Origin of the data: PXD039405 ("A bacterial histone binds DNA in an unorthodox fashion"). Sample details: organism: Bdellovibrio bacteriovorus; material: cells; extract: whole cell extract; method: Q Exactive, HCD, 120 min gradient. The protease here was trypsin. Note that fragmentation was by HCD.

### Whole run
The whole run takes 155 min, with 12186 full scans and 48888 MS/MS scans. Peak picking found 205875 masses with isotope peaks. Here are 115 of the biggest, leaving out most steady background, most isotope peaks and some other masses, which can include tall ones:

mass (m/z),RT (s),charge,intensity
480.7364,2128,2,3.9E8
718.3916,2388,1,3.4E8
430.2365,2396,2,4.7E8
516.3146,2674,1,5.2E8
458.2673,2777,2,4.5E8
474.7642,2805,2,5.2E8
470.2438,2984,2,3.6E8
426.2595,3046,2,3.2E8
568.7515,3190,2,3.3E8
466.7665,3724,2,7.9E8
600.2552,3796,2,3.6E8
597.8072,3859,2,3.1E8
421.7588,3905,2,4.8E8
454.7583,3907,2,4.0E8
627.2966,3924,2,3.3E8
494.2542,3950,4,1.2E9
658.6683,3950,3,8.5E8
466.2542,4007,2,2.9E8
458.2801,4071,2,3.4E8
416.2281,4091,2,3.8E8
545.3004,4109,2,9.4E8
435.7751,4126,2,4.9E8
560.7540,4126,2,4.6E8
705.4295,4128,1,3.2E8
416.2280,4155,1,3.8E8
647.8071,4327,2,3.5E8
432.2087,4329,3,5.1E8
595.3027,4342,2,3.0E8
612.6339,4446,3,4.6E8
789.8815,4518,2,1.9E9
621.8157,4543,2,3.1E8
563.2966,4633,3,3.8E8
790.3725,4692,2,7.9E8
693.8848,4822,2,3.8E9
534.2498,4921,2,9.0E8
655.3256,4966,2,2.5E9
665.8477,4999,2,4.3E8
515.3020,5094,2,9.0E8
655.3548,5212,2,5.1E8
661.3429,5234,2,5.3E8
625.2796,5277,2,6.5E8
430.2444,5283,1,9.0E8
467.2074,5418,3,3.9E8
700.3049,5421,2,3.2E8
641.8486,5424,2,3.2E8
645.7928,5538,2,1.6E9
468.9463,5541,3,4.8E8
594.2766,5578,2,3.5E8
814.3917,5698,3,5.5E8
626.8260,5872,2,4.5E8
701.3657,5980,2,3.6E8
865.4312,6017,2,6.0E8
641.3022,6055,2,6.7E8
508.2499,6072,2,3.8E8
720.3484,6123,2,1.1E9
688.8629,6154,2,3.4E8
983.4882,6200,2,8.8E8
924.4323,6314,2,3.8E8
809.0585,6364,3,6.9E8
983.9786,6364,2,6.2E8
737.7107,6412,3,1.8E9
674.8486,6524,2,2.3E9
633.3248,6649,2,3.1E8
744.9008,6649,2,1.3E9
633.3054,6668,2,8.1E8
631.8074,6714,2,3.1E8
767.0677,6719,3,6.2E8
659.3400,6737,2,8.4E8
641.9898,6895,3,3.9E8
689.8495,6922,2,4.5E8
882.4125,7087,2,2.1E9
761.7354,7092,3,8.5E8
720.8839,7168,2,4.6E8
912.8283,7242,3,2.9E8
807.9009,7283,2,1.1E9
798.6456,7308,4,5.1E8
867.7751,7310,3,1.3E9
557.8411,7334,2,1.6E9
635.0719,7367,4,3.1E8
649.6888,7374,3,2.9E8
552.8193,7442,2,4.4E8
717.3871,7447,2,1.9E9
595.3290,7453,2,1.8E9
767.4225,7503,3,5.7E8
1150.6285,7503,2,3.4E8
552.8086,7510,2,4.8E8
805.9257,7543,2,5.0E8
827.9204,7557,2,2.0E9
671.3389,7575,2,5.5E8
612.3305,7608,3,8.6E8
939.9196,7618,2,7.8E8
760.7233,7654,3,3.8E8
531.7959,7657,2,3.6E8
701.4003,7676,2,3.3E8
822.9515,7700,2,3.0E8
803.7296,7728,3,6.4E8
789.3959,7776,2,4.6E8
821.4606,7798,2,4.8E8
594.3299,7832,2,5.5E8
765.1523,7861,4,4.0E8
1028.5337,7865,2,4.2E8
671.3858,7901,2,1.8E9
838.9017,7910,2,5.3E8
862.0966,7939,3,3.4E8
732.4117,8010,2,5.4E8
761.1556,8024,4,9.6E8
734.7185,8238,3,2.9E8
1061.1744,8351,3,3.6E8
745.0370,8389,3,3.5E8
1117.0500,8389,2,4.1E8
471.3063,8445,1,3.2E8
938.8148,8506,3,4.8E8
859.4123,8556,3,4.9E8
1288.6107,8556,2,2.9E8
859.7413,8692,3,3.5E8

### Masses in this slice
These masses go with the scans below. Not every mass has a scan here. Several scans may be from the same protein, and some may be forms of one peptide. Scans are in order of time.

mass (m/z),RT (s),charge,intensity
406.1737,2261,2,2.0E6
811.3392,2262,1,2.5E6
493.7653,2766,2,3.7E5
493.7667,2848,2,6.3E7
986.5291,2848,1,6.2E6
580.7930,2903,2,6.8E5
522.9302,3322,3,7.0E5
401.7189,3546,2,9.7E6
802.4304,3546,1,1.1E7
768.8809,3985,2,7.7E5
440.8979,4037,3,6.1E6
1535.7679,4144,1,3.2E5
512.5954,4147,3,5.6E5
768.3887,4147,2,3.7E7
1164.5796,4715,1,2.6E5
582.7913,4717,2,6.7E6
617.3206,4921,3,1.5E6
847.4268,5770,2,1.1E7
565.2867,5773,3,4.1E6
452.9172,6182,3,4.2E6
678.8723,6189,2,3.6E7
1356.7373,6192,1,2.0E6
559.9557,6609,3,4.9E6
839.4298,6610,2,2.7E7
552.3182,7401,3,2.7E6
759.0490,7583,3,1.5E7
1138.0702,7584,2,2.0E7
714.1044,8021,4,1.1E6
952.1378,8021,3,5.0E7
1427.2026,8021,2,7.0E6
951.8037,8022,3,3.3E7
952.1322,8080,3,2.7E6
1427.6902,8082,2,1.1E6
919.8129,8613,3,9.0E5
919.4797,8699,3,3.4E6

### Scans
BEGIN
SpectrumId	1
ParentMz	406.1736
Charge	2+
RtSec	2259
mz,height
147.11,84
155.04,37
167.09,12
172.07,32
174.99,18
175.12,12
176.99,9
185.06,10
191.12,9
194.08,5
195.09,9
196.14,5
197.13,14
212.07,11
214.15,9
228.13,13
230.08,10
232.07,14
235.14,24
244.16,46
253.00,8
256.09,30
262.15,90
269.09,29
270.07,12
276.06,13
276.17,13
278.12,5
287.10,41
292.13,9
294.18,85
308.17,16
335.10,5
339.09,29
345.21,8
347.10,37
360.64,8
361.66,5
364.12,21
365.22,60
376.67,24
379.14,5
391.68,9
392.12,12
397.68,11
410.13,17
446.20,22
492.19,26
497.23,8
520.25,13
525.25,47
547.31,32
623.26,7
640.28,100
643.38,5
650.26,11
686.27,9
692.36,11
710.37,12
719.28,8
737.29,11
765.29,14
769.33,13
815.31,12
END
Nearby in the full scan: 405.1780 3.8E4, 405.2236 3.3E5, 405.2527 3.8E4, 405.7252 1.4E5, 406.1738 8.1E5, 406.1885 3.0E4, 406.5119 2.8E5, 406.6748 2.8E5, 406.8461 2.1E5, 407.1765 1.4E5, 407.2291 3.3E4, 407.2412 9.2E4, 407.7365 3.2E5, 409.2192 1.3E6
Proposed sequence: GNDC[+57.0215]AFK
Est. probability: 99%
Protein: Chaperone protein DnaK (dnaK, Q6MNF8)
Peak labels: 640.28: y5 | 294.18: y2 | 147.11: y1 | 365.22: y3 | 525.25: y4 | 287.10: b3 | 347.10: int DC[+57.0215]A | 155.04: b2-NH3 | 172.07: b2 | 269.09: b3-H2O | 232.07: int C[+57.0215]A | 276.06: int DC[+57.0215] | 276.17: y2-H2O | 270.07: b3-NH3 | 737.29: y6-NH3 | 230.08: int ND | 379.14: int C[+57.0215]AF

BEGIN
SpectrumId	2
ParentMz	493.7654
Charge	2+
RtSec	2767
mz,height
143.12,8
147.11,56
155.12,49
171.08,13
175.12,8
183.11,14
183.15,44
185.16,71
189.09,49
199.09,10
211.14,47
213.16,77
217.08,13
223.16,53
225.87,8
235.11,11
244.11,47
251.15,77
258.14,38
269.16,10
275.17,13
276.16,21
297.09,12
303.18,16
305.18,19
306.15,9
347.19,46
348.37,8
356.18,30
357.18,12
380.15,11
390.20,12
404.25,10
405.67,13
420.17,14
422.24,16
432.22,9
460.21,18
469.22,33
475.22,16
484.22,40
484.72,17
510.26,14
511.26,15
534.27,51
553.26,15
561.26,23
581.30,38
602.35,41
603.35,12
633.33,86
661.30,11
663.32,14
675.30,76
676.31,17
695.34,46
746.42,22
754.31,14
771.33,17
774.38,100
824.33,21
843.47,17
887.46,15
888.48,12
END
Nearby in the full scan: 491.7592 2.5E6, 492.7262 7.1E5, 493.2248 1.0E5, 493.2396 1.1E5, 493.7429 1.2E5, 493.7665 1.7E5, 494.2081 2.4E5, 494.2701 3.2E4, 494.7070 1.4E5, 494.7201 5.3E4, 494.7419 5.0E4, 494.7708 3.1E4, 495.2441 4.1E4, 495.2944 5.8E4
Proposed sequence: VLVNEEGAR
Est. probability: 99%
Protein: Chaperone protein DnaK (dnaK, Q6MNF8)
Peak labels: 774.38: y7 | 213.16: b2 | 675.30: y6 | 185.16: a2 | 561.26: y5 | 303.18: y3 | 887.46: y8 | 432.22: y4 | 175.12: y1
Probably mixed in: AAPLVSGNTR, 2+, precursor 493.28. Ions: 534.27: y5 | 633.33: y6 | 746.42: y7 | 843.47: y8

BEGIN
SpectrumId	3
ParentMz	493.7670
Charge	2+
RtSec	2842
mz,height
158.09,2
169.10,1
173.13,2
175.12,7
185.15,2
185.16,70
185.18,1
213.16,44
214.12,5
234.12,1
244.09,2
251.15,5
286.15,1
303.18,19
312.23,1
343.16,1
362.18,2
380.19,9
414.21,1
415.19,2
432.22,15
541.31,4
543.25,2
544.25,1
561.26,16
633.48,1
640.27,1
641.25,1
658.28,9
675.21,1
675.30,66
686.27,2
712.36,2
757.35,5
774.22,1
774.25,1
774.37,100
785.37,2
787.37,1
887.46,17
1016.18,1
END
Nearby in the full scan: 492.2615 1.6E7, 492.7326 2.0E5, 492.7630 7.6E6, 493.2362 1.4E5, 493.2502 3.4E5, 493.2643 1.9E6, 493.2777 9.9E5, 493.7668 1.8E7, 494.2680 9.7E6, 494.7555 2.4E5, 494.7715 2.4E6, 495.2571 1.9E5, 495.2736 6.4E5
Same precursor as scan 2. The peaks in common include scan 2's b2, y1, y3, y4, y5, y6, y7 and y8.
Proposed sequence: VLVNEEGAR
Est. probability: 99%
Protein: Chaperone protein DnaK (dnaK, Q6MNF8)
Peak labels: 774.37: y7 | 185.16: a2 | 675.30: y6 | 213.16: b2 | 303.18: y3 | 887.46: y8 | 561.26: y5 | 432.22: y4 | 658.28: y6-NH3 | 175.12: y1 | 757.35: y7-NH3 | 214.12: int VN | 244.09: int NE | 543.25: y5-H2O | 415.19: y4-NH3 | 158.09: y1-NH3 | 414.21: y4-H2O | 286.15: y3-NH3 | 312.23: b3

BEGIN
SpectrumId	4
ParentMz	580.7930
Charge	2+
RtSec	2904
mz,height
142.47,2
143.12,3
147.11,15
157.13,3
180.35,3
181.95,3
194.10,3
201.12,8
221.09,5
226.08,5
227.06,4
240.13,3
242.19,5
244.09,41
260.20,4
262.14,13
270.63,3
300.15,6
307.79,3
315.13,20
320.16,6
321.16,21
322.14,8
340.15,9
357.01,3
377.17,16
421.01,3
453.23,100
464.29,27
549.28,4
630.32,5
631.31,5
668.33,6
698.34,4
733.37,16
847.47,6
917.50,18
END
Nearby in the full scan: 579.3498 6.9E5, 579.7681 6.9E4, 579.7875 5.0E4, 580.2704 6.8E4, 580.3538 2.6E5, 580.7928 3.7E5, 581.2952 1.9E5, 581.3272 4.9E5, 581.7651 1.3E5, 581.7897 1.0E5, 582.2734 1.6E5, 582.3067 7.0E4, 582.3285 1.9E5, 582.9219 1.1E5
Proposed sequence: DQAIDLKN[+0.9840]DK
Est. probability: 99%
Protein: Chaperone protein DnaK (dnaK, Q6MNF8)
Peak labels: 244.09: b2 | 315.13: b3 | 917.50: y8 | 733.37: y6 | 377.17: y3 | 147.11: y1 | 262.14: y2 | 300.15: int AID | 226.08: b2-H2O | 227.06: b2-NH3

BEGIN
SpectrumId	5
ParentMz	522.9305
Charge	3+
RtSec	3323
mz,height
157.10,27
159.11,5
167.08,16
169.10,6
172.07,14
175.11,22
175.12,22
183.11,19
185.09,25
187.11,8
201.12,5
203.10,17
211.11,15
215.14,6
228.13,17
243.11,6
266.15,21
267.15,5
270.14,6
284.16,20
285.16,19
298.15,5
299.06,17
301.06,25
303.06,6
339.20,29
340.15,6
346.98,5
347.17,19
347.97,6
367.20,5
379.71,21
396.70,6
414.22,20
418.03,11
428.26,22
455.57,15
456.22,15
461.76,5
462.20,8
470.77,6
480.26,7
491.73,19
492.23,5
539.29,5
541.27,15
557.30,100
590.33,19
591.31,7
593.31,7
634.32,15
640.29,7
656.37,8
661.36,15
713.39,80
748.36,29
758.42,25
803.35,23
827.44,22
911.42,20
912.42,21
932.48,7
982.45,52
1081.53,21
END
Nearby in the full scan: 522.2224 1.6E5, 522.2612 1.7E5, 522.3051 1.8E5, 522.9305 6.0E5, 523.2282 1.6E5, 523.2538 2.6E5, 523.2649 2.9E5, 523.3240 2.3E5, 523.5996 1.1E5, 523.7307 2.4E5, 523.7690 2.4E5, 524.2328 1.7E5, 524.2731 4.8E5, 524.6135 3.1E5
Proposed sequence: TTPSVVAYTK[+57.0215]DGDR
Est. probability: 75%
Other contenders: something else (prob. 25%)
Protein: Chaperone protein DnaK (dnaK, Q6MNF8), if the peptide is right
Peak labels: 982.45: y8 | 748.36: y6 | 185.09: b2-H2O | 175.11: a2 | 175.12: y1 | 1081.53: y9 | 266.15: int PSV-H2O | 912.42: y7 13C | 911.42: y7 | 284.16: int PSV | 347.17: y3 | 491.73: y8++ | 203.10: b2 | 456.22: y7++ | 634.32: y11++ | 541.27: y9++ | 455.57: y12+++ | 462.20: y4 | 656.37: b7

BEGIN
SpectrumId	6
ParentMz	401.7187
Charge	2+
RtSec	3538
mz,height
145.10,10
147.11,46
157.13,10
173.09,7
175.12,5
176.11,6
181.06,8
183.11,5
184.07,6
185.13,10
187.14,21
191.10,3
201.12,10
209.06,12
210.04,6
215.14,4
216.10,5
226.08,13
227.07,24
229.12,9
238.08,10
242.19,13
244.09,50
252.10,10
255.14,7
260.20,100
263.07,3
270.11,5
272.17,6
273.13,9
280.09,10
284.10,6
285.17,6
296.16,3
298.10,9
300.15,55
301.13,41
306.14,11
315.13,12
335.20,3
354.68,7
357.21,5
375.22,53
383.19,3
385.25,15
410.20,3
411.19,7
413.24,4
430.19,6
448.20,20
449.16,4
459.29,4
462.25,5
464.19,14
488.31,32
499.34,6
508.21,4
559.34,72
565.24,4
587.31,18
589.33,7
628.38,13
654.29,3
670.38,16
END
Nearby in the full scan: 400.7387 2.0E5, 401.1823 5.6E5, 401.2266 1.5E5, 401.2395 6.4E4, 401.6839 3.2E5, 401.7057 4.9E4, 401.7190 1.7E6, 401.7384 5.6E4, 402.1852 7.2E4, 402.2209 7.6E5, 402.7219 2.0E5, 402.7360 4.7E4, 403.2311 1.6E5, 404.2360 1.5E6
Against scan 4, this peptide measures about 358.15 Da lighter. Shared peaks include scan 4's b2, b3 and y1. Shifted by that mass: scan 4's y6 to 375.22 (y3 here), y8 to 559.34 (y5 here).
Proposed sequence: DQAIDLK
Est. probability: 99%
Protein: Chaperone protein DnaK (dnaK, Q6MNF8)
Peak labels: 260.20: y2 | 559.34: y5 | 300.15: int AID | 375.22: y3 | 244.09: b2 | 147.11: y1 | 488.31: y4 | 227.07: b2-NH3 | 670.38: y6-NH3 | 242.19: y2-H2O | 226.08: b2-H2O | 315.13: b3 | 201.12: int ID-CO | 157.13: int AI-CO | 185.13: int AI | 298.10: b3-NH3 | 229.12: int ID | 411.19: b4-NH3 | 357.21: y3-H2O | 216.10: a2 | 413.24: int AIDL | 335.20: y6-H2O++ | 410.20: b4-H2O

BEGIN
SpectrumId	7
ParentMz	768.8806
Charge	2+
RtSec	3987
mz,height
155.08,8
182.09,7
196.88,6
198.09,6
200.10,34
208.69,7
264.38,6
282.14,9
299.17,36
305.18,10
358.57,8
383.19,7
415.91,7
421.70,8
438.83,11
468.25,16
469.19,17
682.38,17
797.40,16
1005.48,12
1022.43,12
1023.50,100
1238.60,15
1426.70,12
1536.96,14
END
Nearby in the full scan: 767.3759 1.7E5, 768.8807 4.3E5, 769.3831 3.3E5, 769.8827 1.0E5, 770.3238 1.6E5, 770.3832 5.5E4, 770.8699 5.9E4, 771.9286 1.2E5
Proposed sequence: QAVTNPEN[+0.9840]TIYSAK
Est. probability: 99%
Protein: Chaperone protein DnaK (dnaK, Q6MNF8)
Peak labels: 1023.50: y9 | 299.17: b3 | 200.10: b2 | 682.38: y6 | 468.25: y4 | 797.40: y7 | 1238.60: y11 | 1005.48: y9-H2O | 305.18: y3 | 282.14: b3-NH3 | 383.19: b4-NH3 | 182.09: b2-H2O

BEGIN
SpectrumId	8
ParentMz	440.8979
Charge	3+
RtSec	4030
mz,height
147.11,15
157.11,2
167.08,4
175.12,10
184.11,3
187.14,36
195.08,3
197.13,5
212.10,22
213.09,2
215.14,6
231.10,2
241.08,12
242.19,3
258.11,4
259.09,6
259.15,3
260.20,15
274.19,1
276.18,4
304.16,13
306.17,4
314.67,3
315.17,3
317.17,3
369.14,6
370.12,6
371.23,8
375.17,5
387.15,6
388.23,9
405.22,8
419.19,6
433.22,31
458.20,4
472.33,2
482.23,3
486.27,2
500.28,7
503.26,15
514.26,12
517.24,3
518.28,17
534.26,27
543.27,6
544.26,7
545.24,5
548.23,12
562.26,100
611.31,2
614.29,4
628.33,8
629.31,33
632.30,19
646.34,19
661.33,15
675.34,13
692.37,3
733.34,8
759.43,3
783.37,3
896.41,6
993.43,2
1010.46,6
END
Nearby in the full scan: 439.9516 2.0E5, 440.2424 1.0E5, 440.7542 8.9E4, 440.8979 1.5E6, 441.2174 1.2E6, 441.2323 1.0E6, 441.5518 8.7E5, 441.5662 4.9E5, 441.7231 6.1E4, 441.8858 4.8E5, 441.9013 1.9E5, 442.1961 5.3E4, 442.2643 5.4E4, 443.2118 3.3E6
Proposed sequence: RFEEIQEEIK
Est. probability: 99%
Protein: Chaperone protein DnaK (dnaK, Q6MNF8)
Peak labels: 562.26: b4 | 629.31: y5-NH3 | 433.22: b3 | 534.26: a4 | 646.34: y5 | 518.28: y4 | 147.11: y1 | 260.20: y2 | 675.34: b5 | 241.08: int EE-H2O | 405.22: a3 | 371.23: y3-H2O | 628.33: y5-H2O | 387.15: int QEE | 259.09: int EE | 369.14: int QEE-H2O | 276.18: a2 | 258.11: int QE | 759.43: y6 | 314.67: y5-H2O++ | 242.19: y2-H2O | 231.10: int EE-CO

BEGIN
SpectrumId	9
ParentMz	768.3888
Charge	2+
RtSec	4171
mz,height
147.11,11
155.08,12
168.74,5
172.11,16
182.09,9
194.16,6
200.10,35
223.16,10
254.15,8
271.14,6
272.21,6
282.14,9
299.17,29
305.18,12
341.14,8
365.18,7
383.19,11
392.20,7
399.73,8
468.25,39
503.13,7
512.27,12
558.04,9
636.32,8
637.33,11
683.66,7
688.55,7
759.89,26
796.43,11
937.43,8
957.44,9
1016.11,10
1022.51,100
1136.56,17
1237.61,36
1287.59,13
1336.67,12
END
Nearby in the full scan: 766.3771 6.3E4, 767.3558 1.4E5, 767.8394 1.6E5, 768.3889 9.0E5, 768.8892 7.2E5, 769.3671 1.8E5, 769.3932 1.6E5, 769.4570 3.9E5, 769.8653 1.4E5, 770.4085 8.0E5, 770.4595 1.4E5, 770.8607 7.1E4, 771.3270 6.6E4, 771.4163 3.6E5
Relative to scan 7, this peptide measures about 0.98 Da lighter. The peaks in common include that scan's b2, b3, y3 and y4. Shifted by that mass: scan 7's y9 to 1022.51, y11 to 1237.61.
Proposed sequence: QAVTNPENTIYSAK
Est. probability: 99%
Protein: Chaperone protein DnaK (dnaK, Q6MNF8)
Peak labels: 1022.51: y9 | 468.25: y4 | 1237.61: y11 | 200.10: b2 | 299.17: b3 | 1136.56: y10 | 172.11: a2 | 1336.67: y12 | 305.18: y3 | 383.19: b4-NH3 | 147.11: y1 | 282.14: b3-NH3 | 182.09: b2-H2O | 937.43: b9-H2O | 341.14: int NPE

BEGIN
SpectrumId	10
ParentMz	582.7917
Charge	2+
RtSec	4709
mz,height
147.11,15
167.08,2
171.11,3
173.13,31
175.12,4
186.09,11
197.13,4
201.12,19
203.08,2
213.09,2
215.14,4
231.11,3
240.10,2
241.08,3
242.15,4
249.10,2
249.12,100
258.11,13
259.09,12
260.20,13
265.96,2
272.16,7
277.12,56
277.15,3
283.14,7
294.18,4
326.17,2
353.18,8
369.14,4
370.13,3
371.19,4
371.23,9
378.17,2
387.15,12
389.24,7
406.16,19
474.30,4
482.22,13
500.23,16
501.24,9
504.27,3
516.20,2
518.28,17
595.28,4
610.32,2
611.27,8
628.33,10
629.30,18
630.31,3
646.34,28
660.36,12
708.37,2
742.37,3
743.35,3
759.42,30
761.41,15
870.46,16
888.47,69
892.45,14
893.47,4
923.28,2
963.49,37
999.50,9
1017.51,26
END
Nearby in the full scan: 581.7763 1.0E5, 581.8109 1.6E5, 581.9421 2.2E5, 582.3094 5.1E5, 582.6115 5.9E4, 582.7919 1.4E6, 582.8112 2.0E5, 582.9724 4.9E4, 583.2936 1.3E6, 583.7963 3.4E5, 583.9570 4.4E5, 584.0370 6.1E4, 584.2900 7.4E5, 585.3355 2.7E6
Compared with scan 8, this peptide measures about 156.10 Da lighter. The peaks in common include scan 8's y1, y2, y4, y5 and y6. Moved by the same mass: scan 8's b3 to 277.12 (b2 here), b4 to 406.16 (b3 here).
Proposed sequence: FEEIQEEIK
Est. probability: 99%
Protein: Chaperone protein DnaK (dnaK, Q6MNF8)
Peak labels: 249.12: a2 | 888.47: y7 | 277.12: b2 | 759.42: y6 | 646.34: y5 | 1017.51: y8 | 406.16: b3 | 629.30: b5-H2O | 518.28: y4 | 870.46: y7-H2O | 147.11: y1 | 258.11: int QE | 260.20: y2 | 259.09: int EE | 387.15: int QEE | 628.33: y5-H2O | 371.23: y3-H2O | 501.24: b4-H2O | 999.50: y8-H2O | 353.18: int EIQ-H2O | 389.24: y3 | 371.19: int EIQ | 242.15: int IQ | 369.14: int QEE-H2O | 241.08: int EE-H2O | 240.10: int QE-H2O | 378.17: a3

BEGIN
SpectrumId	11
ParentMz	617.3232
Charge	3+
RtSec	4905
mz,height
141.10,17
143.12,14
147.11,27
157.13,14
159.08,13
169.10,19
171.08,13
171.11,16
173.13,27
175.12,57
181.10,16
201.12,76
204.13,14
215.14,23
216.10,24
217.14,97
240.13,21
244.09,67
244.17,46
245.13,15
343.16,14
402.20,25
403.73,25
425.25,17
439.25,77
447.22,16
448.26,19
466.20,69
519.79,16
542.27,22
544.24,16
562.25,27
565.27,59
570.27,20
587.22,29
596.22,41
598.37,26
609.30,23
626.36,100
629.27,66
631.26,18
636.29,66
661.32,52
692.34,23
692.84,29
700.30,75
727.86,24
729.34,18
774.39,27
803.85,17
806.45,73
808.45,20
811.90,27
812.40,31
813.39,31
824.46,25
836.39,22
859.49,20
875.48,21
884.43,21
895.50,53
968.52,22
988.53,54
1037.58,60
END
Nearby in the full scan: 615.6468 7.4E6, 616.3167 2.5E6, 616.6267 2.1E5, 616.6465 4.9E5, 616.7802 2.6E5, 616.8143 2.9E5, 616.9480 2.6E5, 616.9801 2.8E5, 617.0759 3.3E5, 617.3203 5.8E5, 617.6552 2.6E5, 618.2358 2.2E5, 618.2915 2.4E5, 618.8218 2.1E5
Proposed sequence: RIINEPTAAALAYGM[+15.9949]DK
Est. probability: 99%
Protein: Chaperone protein DnaK (dnaK, Q6MNF8)
Peak labels: 626.36: b5 | 439.25: b8-H2O++ | 700.30: y6 | 806.45: b7-H2O | 466.20: y4 | 629.27: y5 | 1037.58: b10 | 895.50: b8 | 813.39: y7 | 147.11: y1 | 598.37: a5 | 403.73: b7-H2O++ | 402.20: y4-CH4SO | 824.46: b7 | 884.43: y8 | 448.26: b8++

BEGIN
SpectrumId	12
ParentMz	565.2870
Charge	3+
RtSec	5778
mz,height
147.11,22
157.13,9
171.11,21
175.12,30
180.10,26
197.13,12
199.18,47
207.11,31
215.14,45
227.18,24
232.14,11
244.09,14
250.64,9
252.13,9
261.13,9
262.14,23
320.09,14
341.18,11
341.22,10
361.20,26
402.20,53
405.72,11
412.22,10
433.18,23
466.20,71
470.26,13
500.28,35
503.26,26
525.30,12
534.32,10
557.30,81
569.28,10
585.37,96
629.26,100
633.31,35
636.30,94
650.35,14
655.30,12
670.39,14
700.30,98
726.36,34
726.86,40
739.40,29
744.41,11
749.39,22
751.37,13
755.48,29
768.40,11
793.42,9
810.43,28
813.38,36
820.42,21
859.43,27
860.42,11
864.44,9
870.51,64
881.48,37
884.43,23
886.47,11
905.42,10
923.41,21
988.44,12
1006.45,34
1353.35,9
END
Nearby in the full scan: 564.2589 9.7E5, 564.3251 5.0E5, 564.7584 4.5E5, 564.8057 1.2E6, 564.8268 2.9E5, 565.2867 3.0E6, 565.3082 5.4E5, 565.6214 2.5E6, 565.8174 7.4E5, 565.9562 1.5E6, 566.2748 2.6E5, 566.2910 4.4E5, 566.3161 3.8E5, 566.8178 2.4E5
Against scan 11, the neutral mass is about 156.11 Da lighter. The peaks in common include scan 11's y1, y4, y5, y6, y7 and y8. Shifted by that mass: that scan's b5 to 470.26 (b4 here), b8 to 739.40 (b7 here), b10 to 881.48 (b9 here).
Proposed sequence: IINEPTAAALAYGM[+15.9949]DK
Est. probability: 99%
Protein: Chaperone protein DnaK (dnaK, Q6MNF8)
Peak labels: 629.26: y5 | 700.30: y6 | 636.30: y6-CH4SO | 466.20: y4 | 402.20: y4-CH4SO | 199.18: a2 | 881.48: b9 | 813.38: y7 | 739.40: b7 | 810.43: b8 | 227.18: b2 | 262.14: y2 | 884.43: y8 | 749.39: y7-CH4SO | 147.11: y1 | 820.42: y8-CH4SO | 320.09: int GM[+15.9949]D | 650.35: b6-H2O | 470.26: b4 | 525.30: int PTAAAL | 341.18: int PTAA | 341.22: b3 | 412.22: int PTAAA | 864.44: b9-NH3
Probably mixed in: IM[+15.9949]DGLPVTIR, 2+, precursor 565.82. Ions: 175.12: y1 | 261.13: b2 | 433.18: b4 | 585.37: y5 | 755.48: y7 | 870.51: y8

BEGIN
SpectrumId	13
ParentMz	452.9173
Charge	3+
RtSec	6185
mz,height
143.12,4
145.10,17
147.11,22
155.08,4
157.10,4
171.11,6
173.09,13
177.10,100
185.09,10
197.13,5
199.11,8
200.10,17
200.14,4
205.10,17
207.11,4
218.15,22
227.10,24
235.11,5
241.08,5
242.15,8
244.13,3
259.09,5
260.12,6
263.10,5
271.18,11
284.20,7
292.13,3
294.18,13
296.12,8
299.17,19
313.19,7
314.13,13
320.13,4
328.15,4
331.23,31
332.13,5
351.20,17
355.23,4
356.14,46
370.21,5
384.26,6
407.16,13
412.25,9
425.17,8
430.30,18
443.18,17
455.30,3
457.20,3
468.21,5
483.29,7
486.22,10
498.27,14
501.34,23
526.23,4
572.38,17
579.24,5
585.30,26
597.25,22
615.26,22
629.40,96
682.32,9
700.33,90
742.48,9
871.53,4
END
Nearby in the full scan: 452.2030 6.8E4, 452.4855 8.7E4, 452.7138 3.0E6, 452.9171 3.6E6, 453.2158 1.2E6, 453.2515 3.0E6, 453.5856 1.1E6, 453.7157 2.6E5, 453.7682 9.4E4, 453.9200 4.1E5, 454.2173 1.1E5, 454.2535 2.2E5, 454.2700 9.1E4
Proposed sequence: TASPEEIGAAVLAK
Est. probability: 99%
Protein: Chaperone protein DnaK (dnaK, Q6MNF8)
Peak labels: 629.40: y7 | 356.14: int PEE | 331.23: y3 | 501.34: y5 | 615.26: b6 | 218.15: y2 | 597.25: b6-H2O | 147.11: y1 | 299.17: int GAAV | 430.30: y4 | 443.18: int SPEE | 572.38: y6 | 145.10: a2 | 200.10: int GAA | 314.13: int SPE | 173.09: b2 | 486.22: b5 | 742.48: y8 | 296.12: int SPE-H2O | 242.15: int IGA | 313.19: int IGAA | 284.20: int AVL | 260.12: b3 | 468.21: b5-H2O | 155.08: b2-H2O | 871.53: y9 | 355.23: int AAVL | 200.14: y2-H2O
Probably mixed in: GFDSFGFK, 2+, precursor 452.71. Ions: 205.10: b2 | 294.18: y2 | 320.13: b3 | 351.20: y3 | 407.16: b4 | 498.27: y4 | 585.30: y5 | 700.33: y6

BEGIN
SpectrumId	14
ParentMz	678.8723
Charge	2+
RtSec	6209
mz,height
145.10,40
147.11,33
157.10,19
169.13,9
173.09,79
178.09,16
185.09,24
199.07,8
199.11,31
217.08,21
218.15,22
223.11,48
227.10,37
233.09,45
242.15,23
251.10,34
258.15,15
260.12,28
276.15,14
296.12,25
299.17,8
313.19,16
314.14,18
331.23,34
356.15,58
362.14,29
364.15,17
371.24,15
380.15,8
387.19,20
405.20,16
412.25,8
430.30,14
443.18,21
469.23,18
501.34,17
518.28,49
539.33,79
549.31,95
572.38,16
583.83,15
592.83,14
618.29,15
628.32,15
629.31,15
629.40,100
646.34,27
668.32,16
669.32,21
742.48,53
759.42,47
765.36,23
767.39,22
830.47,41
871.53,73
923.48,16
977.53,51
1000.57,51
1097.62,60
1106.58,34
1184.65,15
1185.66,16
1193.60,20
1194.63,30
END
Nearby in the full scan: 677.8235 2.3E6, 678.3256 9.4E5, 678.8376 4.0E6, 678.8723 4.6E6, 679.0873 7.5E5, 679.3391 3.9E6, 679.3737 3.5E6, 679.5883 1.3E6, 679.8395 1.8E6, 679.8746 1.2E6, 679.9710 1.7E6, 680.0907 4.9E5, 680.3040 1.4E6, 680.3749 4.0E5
Same neutral mass as scan 13, at another charge and at about the same time. The peaks in common include scan 13's y2, y3, y4, y5, y6, y7, y8 and y9.
Proposed sequence: TASPEEIGAAVLAK
Est. probability: 99%
Protein: Chaperone protein DnaK (dnaK, Q6MNF8)
Peak labels: 629.40: y7 | 549.31: y11++ | 173.09: b2 | 871.53: y9 | 1097.62: y11 | 356.15: int PEE | 742.48: y8 | 1000.57: y10 | 145.10: a2 | 331.23: y3 | 147.11: y1 | 260.12: b3 | 296.12: int SPE-H2O | 242.15: int IGA | 218.15: y2 | 443.18: int SPEE | 314.14: int SPE | 469.23: int PEEI | 501.34: y5 | 572.38: y6 | 313.19: int IGAA | 1185.66: y12 13C | 1184.65: y12 | 583.83: y12-H2O++ | 430.30: y4 | 592.83: y12++ | 299.17: int GAAV

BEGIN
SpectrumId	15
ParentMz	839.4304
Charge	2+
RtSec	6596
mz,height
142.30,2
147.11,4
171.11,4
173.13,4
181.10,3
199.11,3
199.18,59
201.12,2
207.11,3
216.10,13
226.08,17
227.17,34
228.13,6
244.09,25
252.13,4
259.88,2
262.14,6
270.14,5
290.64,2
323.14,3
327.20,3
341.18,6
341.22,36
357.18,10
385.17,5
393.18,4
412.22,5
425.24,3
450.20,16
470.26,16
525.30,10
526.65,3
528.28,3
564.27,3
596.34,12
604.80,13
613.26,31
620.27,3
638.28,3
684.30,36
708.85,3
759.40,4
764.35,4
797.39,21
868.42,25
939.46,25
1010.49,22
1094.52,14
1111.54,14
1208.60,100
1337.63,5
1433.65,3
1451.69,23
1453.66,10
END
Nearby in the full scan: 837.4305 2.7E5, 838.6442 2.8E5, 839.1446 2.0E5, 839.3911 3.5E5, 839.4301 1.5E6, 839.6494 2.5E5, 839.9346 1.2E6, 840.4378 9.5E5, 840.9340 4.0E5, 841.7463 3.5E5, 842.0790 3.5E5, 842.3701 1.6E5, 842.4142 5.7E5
Relative to scan 12, this peptide measures about 15.99 Da lighter. Shared peaks include that scan's b2, b3, b4, y1 and y2. Shifted by that mass: scan 12's y4 to 450.20, y5 to 613.26, y6 to 684.30, y7 to 797.39, y8 to 868.42.
Proposed sequence: IINEPTAAALAYGMDK
Est. probability: 99%
Protein: Chaperone protein DnaK (dnaK, Q6MNF8)
Peak labels: 1208.60: y12 | 199.18: a2 | 341.22: b3 | 684.30: y6 | 227.17: b2 | 613.26: y5 | 939.46: y9 | 244.09: int NE | 868.42: y8 | 1451.69: y14 | 1010.49: y10 | 797.39: y7 | 226.08: int NE-H2O | 450.20: y4 | 470.26: b4 | 1111.54: y11 | 1094.52: y11-NH3 | 216.10: int NE-CO | 604.80: y12++ | 525.30: int PTAAAL | 357.18: int INE | 228.13: int IN | 262.14: y2 | 341.18: int PTAA | 1337.63: y13 | 270.14: int PTA | 412.22: int PTAAA | 393.18: y3 | 147.11: y1 | 252.13: int PTA-H2O | 171.11: int PT-CO | 199.11: int PT | 181.10: int PT-H2O | 327.20: int AAAL

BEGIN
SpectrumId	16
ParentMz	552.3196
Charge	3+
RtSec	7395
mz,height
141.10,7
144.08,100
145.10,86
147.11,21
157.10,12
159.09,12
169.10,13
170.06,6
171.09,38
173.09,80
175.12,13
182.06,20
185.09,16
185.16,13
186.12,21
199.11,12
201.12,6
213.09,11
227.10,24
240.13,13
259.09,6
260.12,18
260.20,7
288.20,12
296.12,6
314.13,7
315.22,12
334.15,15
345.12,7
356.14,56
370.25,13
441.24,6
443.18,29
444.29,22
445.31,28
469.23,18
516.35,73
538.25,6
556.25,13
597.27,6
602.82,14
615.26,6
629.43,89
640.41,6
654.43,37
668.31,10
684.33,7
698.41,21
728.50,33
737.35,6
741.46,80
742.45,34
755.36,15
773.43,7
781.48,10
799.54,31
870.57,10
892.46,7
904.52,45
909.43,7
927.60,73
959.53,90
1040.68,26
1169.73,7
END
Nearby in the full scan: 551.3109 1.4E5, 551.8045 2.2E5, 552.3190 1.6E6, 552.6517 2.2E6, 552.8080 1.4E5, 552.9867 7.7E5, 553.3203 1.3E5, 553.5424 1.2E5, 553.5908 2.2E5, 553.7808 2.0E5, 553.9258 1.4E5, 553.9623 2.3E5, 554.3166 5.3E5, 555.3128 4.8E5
Compared with scan 13, this peptide measures about 298.21 Da heavier. The peaks in common include that scan's b2, b3, b6 and y1. Moved by the same mass: that scan's y2 to 516.35 (y4 here), y3 to 629.43 (y5 here), y4 to 728.50 (y6 here), y5 to 799.54 (y7 here), y6 to 870.57 (y8 here).
Proposed sequence: TASPEEIGAAVLAK[+57.0215]LK
Est. probability: 90%
Protein: Chaperone protein DnaK (dnaK, Q6MNF8)
Peak labels: 629.43: y5 | 145.10: a2 | 173.09: b2 | 927.60: y9 | 516.35: y4 | 356.14: int PEE | 728.50: y6 | 799.54: y7 | 443.18: int SPEE | 445.31: y3 | 1040.68: y10 | 227.10: int PE | 147.11: y1 | 698.41: y13++ | 260.12: b3 | 469.23: int PEEI | 185.09: int SP | 370.25: int LAK[+57.0215] | 157.10: int SP-CO | 199.11: int PE-CO | 315.22: y5++ | 870.57: y8 | 909.43: b10-H2O | 314.13: int SPE | 260.20: y2 | 1169.73: y11 | 615.26: b6 | 259.09: int EE | 296.12: int SPE-H2O

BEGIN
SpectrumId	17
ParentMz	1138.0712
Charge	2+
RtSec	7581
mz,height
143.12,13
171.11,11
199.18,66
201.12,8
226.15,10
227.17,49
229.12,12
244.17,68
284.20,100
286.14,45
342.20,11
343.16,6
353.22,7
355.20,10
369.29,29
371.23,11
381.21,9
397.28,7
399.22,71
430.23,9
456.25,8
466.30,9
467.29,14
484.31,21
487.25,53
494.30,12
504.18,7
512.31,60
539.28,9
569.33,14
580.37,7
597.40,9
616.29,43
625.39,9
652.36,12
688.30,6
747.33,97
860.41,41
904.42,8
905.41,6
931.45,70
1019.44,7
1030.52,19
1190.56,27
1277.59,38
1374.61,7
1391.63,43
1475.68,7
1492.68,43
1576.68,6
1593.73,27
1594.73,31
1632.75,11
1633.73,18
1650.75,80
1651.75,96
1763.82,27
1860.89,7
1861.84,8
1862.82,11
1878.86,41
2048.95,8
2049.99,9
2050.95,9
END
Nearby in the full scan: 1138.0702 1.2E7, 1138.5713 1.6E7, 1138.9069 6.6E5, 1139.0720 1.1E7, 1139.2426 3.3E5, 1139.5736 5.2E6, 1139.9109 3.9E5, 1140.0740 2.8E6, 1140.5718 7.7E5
Proposed sequence: IIGIDLGTTNSC[+57.0215]VAIMEGGEPK
Est. probability: 99%
Protein: Chaperone protein DnaK (dnaK, Q6MNF8)
Peak labels: 284.20: b3 | 747.33: y7 | 1651.75: y16 13C | 1650.75: y16 | 399.22: int IGID | 931.45: y9 | 244.17: y2 | 199.18: a2 | 512.31: b5 | 487.25: y5 | 227.17: b2 | 286.14: int GID | 616.29: y6 | 1391.63: y13 | 1492.68: y14 | 860.41: y8 | 1878.86: y18 | 1277.59: y12 | 1594.73: y15 13C | 369.29: a4 | 1190.56: y11 | 1593.73: y15 | 1763.82: y17 | 484.31: a5 | 1030.52: y10 | 1633.73: y16-NH3 | 143.12: int IG-CO | 229.12: int ID | 494.30: b5-H2O | 342.20: int IDL | 1632.75: y16-H2O | 171.11: int IG | 226.15: y2-H2O | 355.20: y3-H2O | 597.40: a6 | 430.23: y4 | 625.39: b6 | 1861.84: y18-NH3 | 201.12: int ID-CO | 2048.95: y20 | 397.28: b4 | 1374.61: y13-NH3

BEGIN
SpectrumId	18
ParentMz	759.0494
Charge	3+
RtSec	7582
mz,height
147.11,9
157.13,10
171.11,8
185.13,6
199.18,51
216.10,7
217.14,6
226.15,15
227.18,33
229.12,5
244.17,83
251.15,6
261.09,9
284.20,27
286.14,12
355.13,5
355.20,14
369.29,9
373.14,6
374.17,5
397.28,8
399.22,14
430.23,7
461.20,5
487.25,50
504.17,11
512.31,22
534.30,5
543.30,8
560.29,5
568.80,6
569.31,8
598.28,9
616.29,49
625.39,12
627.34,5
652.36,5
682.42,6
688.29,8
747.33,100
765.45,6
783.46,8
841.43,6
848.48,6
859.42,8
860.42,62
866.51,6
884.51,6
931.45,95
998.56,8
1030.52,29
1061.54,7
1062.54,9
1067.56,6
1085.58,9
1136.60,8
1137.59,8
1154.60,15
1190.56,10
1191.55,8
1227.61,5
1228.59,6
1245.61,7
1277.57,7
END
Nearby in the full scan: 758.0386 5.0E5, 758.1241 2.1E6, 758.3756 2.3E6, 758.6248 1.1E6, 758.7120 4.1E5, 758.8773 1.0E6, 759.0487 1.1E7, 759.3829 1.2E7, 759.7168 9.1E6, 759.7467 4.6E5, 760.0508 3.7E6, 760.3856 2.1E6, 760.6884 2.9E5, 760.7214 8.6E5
Same neutral mass as scan 17, at another charge and at about the same time. The peaks in common include that scan's y2, y4, y5, y6, y7, y8, y9 and y10.
Proposed sequence: IIGIDLGTTNSC[+57.0215]VAIMEGGEPK
Est. probability: 99%
Protein: Chaperone protein DnaK (dnaK, Q6MNF8)
Peak labels: 747.33: y7 | 931.45: y9 | 244.17: y2 | 860.42: y8 | 199.18: a2 | 487.25: y5 | 616.29: y6 | 227.18: b2 | 1030.52: y10 | 284.20: b3 | 512.31: b5 | 226.15: y2-H2O | 399.22: int IGID | 355.20: y3-H2O | 286.14: int GID | 625.39: b6 | 157.13: int AI-CO | 369.29: a4 | 147.11: y1 | 598.28: y6-H2O | 261.09: int ME | 1085.58: b11 | 998.56: b10 | 397.28: b4 | 783.46: b8 | 171.11: int IG | 430.23: y4 | 1245.61: b12 | 216.10: int TN | 1228.59: b12-NH3 | 1067.56: b11-H2O | 765.45: b8-H2O | 373.14: int EGGE | 185.13: int AI | 682.42: b7 | 884.51: b9 | 374.17: y7++ | 229.12: int ID | 1227.61: b12-H2O

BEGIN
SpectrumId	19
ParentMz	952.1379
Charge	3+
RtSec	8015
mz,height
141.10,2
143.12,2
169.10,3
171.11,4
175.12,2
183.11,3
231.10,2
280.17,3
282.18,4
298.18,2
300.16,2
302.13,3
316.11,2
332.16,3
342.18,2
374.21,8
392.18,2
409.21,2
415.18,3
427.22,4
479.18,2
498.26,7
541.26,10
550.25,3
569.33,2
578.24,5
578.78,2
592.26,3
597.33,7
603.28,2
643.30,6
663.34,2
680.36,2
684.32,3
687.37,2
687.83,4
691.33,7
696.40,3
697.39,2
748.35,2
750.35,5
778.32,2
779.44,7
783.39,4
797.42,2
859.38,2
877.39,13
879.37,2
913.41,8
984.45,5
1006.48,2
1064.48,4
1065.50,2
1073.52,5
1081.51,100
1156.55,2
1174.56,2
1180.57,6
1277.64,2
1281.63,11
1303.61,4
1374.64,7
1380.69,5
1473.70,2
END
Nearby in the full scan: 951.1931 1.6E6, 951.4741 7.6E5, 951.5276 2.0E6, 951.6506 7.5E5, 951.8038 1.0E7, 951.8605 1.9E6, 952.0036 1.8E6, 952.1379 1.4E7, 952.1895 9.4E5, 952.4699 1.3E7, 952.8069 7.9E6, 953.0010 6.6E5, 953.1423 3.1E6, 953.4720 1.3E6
Proposed sequence: VAEDYLGEPVTEAVVTVPAYFNDAQR selected as M+1
Est. probability: 99%
Protein: Chaperone protein DnaK (dnaK, Q6MNF8)
Peak labels: 1081.51: y9 | 877.39: b8 | 1281.63: y11 | 541.26: y9++ | 374.21: y3 | 913.41: y7 | 1374.64: b13 | 498.26: int PVTEA | 597.33: int PVTEAV | 691.33: b6 | 1180.57: y10 | 750.35: y6 | 984.45: y8 | 578.24: b5 | 1380.69: y12 | 1073.52: b10 | 427.22: int EPVT | 1064.48: y9-NH3 | 171.11: b2 | 1303.61: b12 | 415.18: b4 | 280.17: int PVT-H2O | 169.10: int PA | 332.16: int PAY | 550.25: a5 | 302.13: int TEA | 175.12: y1 | 231.10: int TE | 748.35: b7 | 300.16: b3 | 859.38: b8-H2O | 141.10: int PA-CO | 603.28: y5 | 316.11: int AED | 1156.55: b11-H2O | 143.12: a2 | 1174.56: b11 | 392.18: int DYL | 298.18: int PVT | 479.18: int AEDY | 1473.70: b14

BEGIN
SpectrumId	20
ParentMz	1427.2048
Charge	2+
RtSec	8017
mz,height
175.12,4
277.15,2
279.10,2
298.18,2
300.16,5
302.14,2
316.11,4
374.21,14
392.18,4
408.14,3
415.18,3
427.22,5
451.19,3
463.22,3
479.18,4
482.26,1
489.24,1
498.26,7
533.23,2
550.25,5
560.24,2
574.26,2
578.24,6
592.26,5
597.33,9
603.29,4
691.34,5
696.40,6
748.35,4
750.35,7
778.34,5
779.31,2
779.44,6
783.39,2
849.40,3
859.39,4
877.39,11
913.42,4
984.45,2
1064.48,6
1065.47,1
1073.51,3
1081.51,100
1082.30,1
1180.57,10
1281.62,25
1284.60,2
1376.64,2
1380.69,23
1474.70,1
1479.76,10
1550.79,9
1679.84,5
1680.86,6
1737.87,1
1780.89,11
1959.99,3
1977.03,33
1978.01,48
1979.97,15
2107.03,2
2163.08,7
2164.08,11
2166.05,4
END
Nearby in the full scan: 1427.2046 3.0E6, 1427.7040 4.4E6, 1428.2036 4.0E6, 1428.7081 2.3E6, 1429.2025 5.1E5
Proposed sequence: VAEDYLGEPVTEAVVTVPAYFNDAQR
Est. probability: 99%
Protein: Chaperone protein DnaK (dnaK, Q6MNF8)
Peak labels: 1081.51: y9 | 1977.03: y18 | 1281.62: y11 | 1380.69: y12 | 374.21: y3 | 2164.08: y20 13C | 877.39: b8 | 1780.89: y16 | 1180.57: y10 | 1479.76: y13 | 1550.79: y14 | 597.33: int PVTEAV | 498.26: int PVTEA | 750.35: y6 | 2163.08: y20 | 1680.86: y15 13C | 1064.48: y9-NH3 | 578.24: b5 | 691.34: b6 | 1679.84: y15 | 300.16: b3 | 427.22: int EPVT | 550.25: a5 | 316.11: int AED | 392.18: int DYL | 859.39: b8-H2O | 913.42: y7 | 175.12: y1 | 748.35: b7 | 479.18: int AEDY | 603.29: y5 | 415.18: b4 | 1073.51: b10 | 463.22: int YLGE | 408.14: int EDY | 1959.99: y18-NH3 | 849.40: a8 | 560.24: b5-H2O | 298.18: int PVT | 277.15: int YL | 279.10: int DY | 302.14: int TEA | 984.45: y8 | 489.24: y4

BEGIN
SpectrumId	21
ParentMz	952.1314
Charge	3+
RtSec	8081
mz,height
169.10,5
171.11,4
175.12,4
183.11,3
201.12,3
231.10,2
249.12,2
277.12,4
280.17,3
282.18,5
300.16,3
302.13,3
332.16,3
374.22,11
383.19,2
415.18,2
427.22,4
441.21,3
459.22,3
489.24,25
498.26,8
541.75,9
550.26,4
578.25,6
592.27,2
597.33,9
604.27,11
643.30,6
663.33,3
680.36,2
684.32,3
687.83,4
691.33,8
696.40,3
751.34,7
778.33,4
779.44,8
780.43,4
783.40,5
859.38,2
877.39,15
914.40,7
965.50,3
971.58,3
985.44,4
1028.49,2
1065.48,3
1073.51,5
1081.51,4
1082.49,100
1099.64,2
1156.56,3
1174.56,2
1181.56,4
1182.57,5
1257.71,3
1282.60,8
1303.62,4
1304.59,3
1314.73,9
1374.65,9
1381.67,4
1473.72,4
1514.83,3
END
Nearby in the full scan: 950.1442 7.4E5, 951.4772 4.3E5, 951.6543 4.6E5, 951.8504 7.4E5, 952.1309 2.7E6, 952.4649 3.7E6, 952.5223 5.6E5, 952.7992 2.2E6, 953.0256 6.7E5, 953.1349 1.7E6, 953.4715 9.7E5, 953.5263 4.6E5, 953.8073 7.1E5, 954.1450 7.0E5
Compared with scan 20, this peptide measures about 0.98 Da heavier. The peaks in common include scan 20's b4, b5, b6, b8, b10, y1, y3 and y4. Moved by the same mass: scan 20's y5 to 604.27, y6 to 751.34, y7 to 914.40, y8 to 985.44, y9 to 1082.49.
Proposed sequence: VAEDYLGEPVTEAVVTVPAYFN[+0.9840]DAQR
Est. probability: 99%
Protein: Chaperone protein DnaK (dnaK, Q6MNF8)
Peak labels: 1082.49: y9 | 489.24: y4 | 877.39: b8 | 604.27: y5 | 374.22: y3 | 597.33: int PVTEAV | 541.75: y9++ | 1374.65: b13 | 498.26: int PVTEA | 691.33: b6 | 1282.60: y11 | 751.34: y6 | 914.40: y7 | 578.25: b5 | 1182.57: y10 13C | 169.10: int PA | 1073.51: b10 | 1181.56: y10 | 427.22: int EPVT | 171.11: b2 | 175.12: y1 | 1303.62: b12 | 1381.67: y12 | 985.44: y8 | 1473.72: b14 | 183.11: int VT-H2O | 332.16: int PAY | 1156.56: b11-H2O | 201.12: int VT | 302.13: int TEA | 300.16: b3 | 231.10: int TE | 383.19: int GEPV | 1174.56: b11 | 415.18: b4 | 859.38: b8-H2O

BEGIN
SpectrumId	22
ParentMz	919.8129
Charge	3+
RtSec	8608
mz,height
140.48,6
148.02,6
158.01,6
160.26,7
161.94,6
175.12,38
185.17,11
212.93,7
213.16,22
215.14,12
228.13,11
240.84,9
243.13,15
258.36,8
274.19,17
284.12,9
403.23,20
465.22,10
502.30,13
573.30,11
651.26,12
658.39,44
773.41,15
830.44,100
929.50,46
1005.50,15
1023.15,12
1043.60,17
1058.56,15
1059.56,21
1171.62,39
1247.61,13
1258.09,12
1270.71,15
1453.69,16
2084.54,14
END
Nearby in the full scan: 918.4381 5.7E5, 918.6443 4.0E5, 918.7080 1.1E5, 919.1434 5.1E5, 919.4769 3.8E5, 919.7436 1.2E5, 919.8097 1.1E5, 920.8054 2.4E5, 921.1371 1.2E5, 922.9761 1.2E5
Proposed sequence: IVIYDFGGGTFDVSILEVGDGVVEVR selected as M+2
Est. probability: 90%
Protein: Chaperone protein DnaK (dnaK, Q6MNF8)
Peak labels: 830.44: y8 | 929.50: y9 | 658.39: y6 | 1171.62: y11 | 175.12: y1 | 213.16: b2 | 1059.56: y10 13C | 403.23: y3 | 274.19: y2 | 1453.69: b14-H2O | 1005.50: b10-H2O | 1058.56: y10 | 773.41: y7 | 243.13: int LE | 502.30: y4 | 215.14: int LE-CO | 185.17: a2

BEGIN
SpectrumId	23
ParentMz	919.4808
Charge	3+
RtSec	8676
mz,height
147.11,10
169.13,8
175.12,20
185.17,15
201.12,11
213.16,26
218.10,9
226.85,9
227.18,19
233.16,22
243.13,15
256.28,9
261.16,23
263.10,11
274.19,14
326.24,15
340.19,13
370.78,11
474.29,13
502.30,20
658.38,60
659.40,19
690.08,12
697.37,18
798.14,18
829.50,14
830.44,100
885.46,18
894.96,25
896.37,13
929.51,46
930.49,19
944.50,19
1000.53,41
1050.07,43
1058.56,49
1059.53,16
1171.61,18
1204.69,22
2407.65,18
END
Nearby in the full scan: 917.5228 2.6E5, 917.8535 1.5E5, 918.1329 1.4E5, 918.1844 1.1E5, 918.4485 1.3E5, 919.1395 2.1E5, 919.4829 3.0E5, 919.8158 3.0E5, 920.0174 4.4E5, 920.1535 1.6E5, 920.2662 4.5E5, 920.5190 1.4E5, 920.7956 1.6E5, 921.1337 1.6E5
Proposed sequence: IVIYDFGGGTFDVSILEVGDGVVEVR selected as M+1
Est. probability: 90%
Protein: Chaperone protein DnaK (dnaK, Q6MNF8)
Peak labels: 830.44: y8 | 658.38: y6 | 1058.56: y10 | 929.51: y9 | 213.16: b2 | 502.30: y4 | 175.12: y1 | 227.18: int IL | 1171.61: y11 | 185.17: a2 | 243.13: int LE | 326.24: b3 | 274.19: y2 | 201.12: int SI | 263.10: int DF

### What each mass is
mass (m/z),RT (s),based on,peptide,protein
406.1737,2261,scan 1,GNDC[+57.0215]AFK,dnaK
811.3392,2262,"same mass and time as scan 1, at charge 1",GNDC[+57.0215]AFK,dnaK
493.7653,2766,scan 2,VLVNEEGAR,dnaK
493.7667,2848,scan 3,VLVNEEGAR,dnaK
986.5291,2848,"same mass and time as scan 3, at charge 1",VLVNEEGAR,dnaK
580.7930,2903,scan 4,DQAIDLKN[+0.9840]DK,dnaK
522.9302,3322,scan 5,TTPSVVAYTK[+57.0215]DGDR (uncertain),"dnaK, if the peptide is right"
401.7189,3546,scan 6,DQAIDLK,dnaK
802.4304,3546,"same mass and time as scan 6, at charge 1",DQAIDLK,dnaK
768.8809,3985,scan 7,QAVTNPEN[+0.9840]TIYSAK,dnaK
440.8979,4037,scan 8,RFEEIQEEIK,dnaK
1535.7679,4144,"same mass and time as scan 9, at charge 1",QAVTNPENTIYSAK,dnaK
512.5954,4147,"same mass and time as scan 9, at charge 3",QAVTNPENTIYSAK,dnaK
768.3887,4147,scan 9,QAVTNPENTIYSAK,dnaK
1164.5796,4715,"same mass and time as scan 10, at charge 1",FEEIQEEIK,dnaK
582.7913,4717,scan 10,FEEIQEEIK,dnaK
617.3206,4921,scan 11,RIINEPTAAALAYGM[+15.9949]DK,dnaK
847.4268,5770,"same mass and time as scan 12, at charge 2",IINEPTAAALAYGM[+15.9949]DK,dnaK
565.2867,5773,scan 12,IINEPTAAALAYGM[+15.9949]DK,dnaK
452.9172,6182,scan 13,TASPEEIGAAVLAK,dnaK
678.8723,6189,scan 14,TASPEEIGAAVLAK,dnaK
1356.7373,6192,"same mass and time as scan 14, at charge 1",TASPEEIGAAVLAK,dnaK
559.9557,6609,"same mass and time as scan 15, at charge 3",IINEPTAAALAYGMDK,dnaK
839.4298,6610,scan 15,IINEPTAAALAYGMDK,dnaK
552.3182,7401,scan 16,TASPEEIGAAVLAK[+57.0215]LK,dnaK
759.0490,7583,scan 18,IIGIDLGTTNSC[+57.0215]VAIMEGGEPK,dnaK
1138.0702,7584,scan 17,IIGIDLGTTNSC[+57.0215]VAIMEGGEPK,dnaK
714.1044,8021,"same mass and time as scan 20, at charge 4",VAEDYLGEPVTEAVVTVPAYFNDAQR,dnaK
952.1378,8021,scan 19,VAEDYLGEPVTEAVVTVPAYFNDAQR selected as M+1,dnaK
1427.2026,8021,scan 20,VAEDYLGEPVTEAVVTVPAYFNDAQR,dnaK
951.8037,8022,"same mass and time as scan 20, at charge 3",VAEDYLGEPVTEAVVTVPAYFNDAQR,dnaK
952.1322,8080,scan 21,VAEDYLGEPVTEAVVTVPAYFN[+0.9840]DAQR,dnaK
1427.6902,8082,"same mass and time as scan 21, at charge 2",VAEDYLGEPVTEAVVTVPAYFN[+0.9840]DAQR,dnaK
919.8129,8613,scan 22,IVIYDFGGGTFDVSILEVGDGVVEVR selected as M+2,dnaK
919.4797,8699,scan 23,IVIYDFGGGTFDVSILEVGDGVVEVR selected as M+1,dnaK

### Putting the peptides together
- Scans 1, 2, 3, 4, 6, 7, 8, 9, 10, 11, 12, 13, 14, 15, 16, 17, 18, 19, 20, 21, 22 and 23: 14 peptides of Chaperone protein DnaK (dnaK, Q6MNF8). These scans cover residues 4-34, 57-70, 76-85, 95-101, 106-121, 123-148, 164-180, 186-211 and 239-248 of its 637 residues. Scan 5 may belong here too.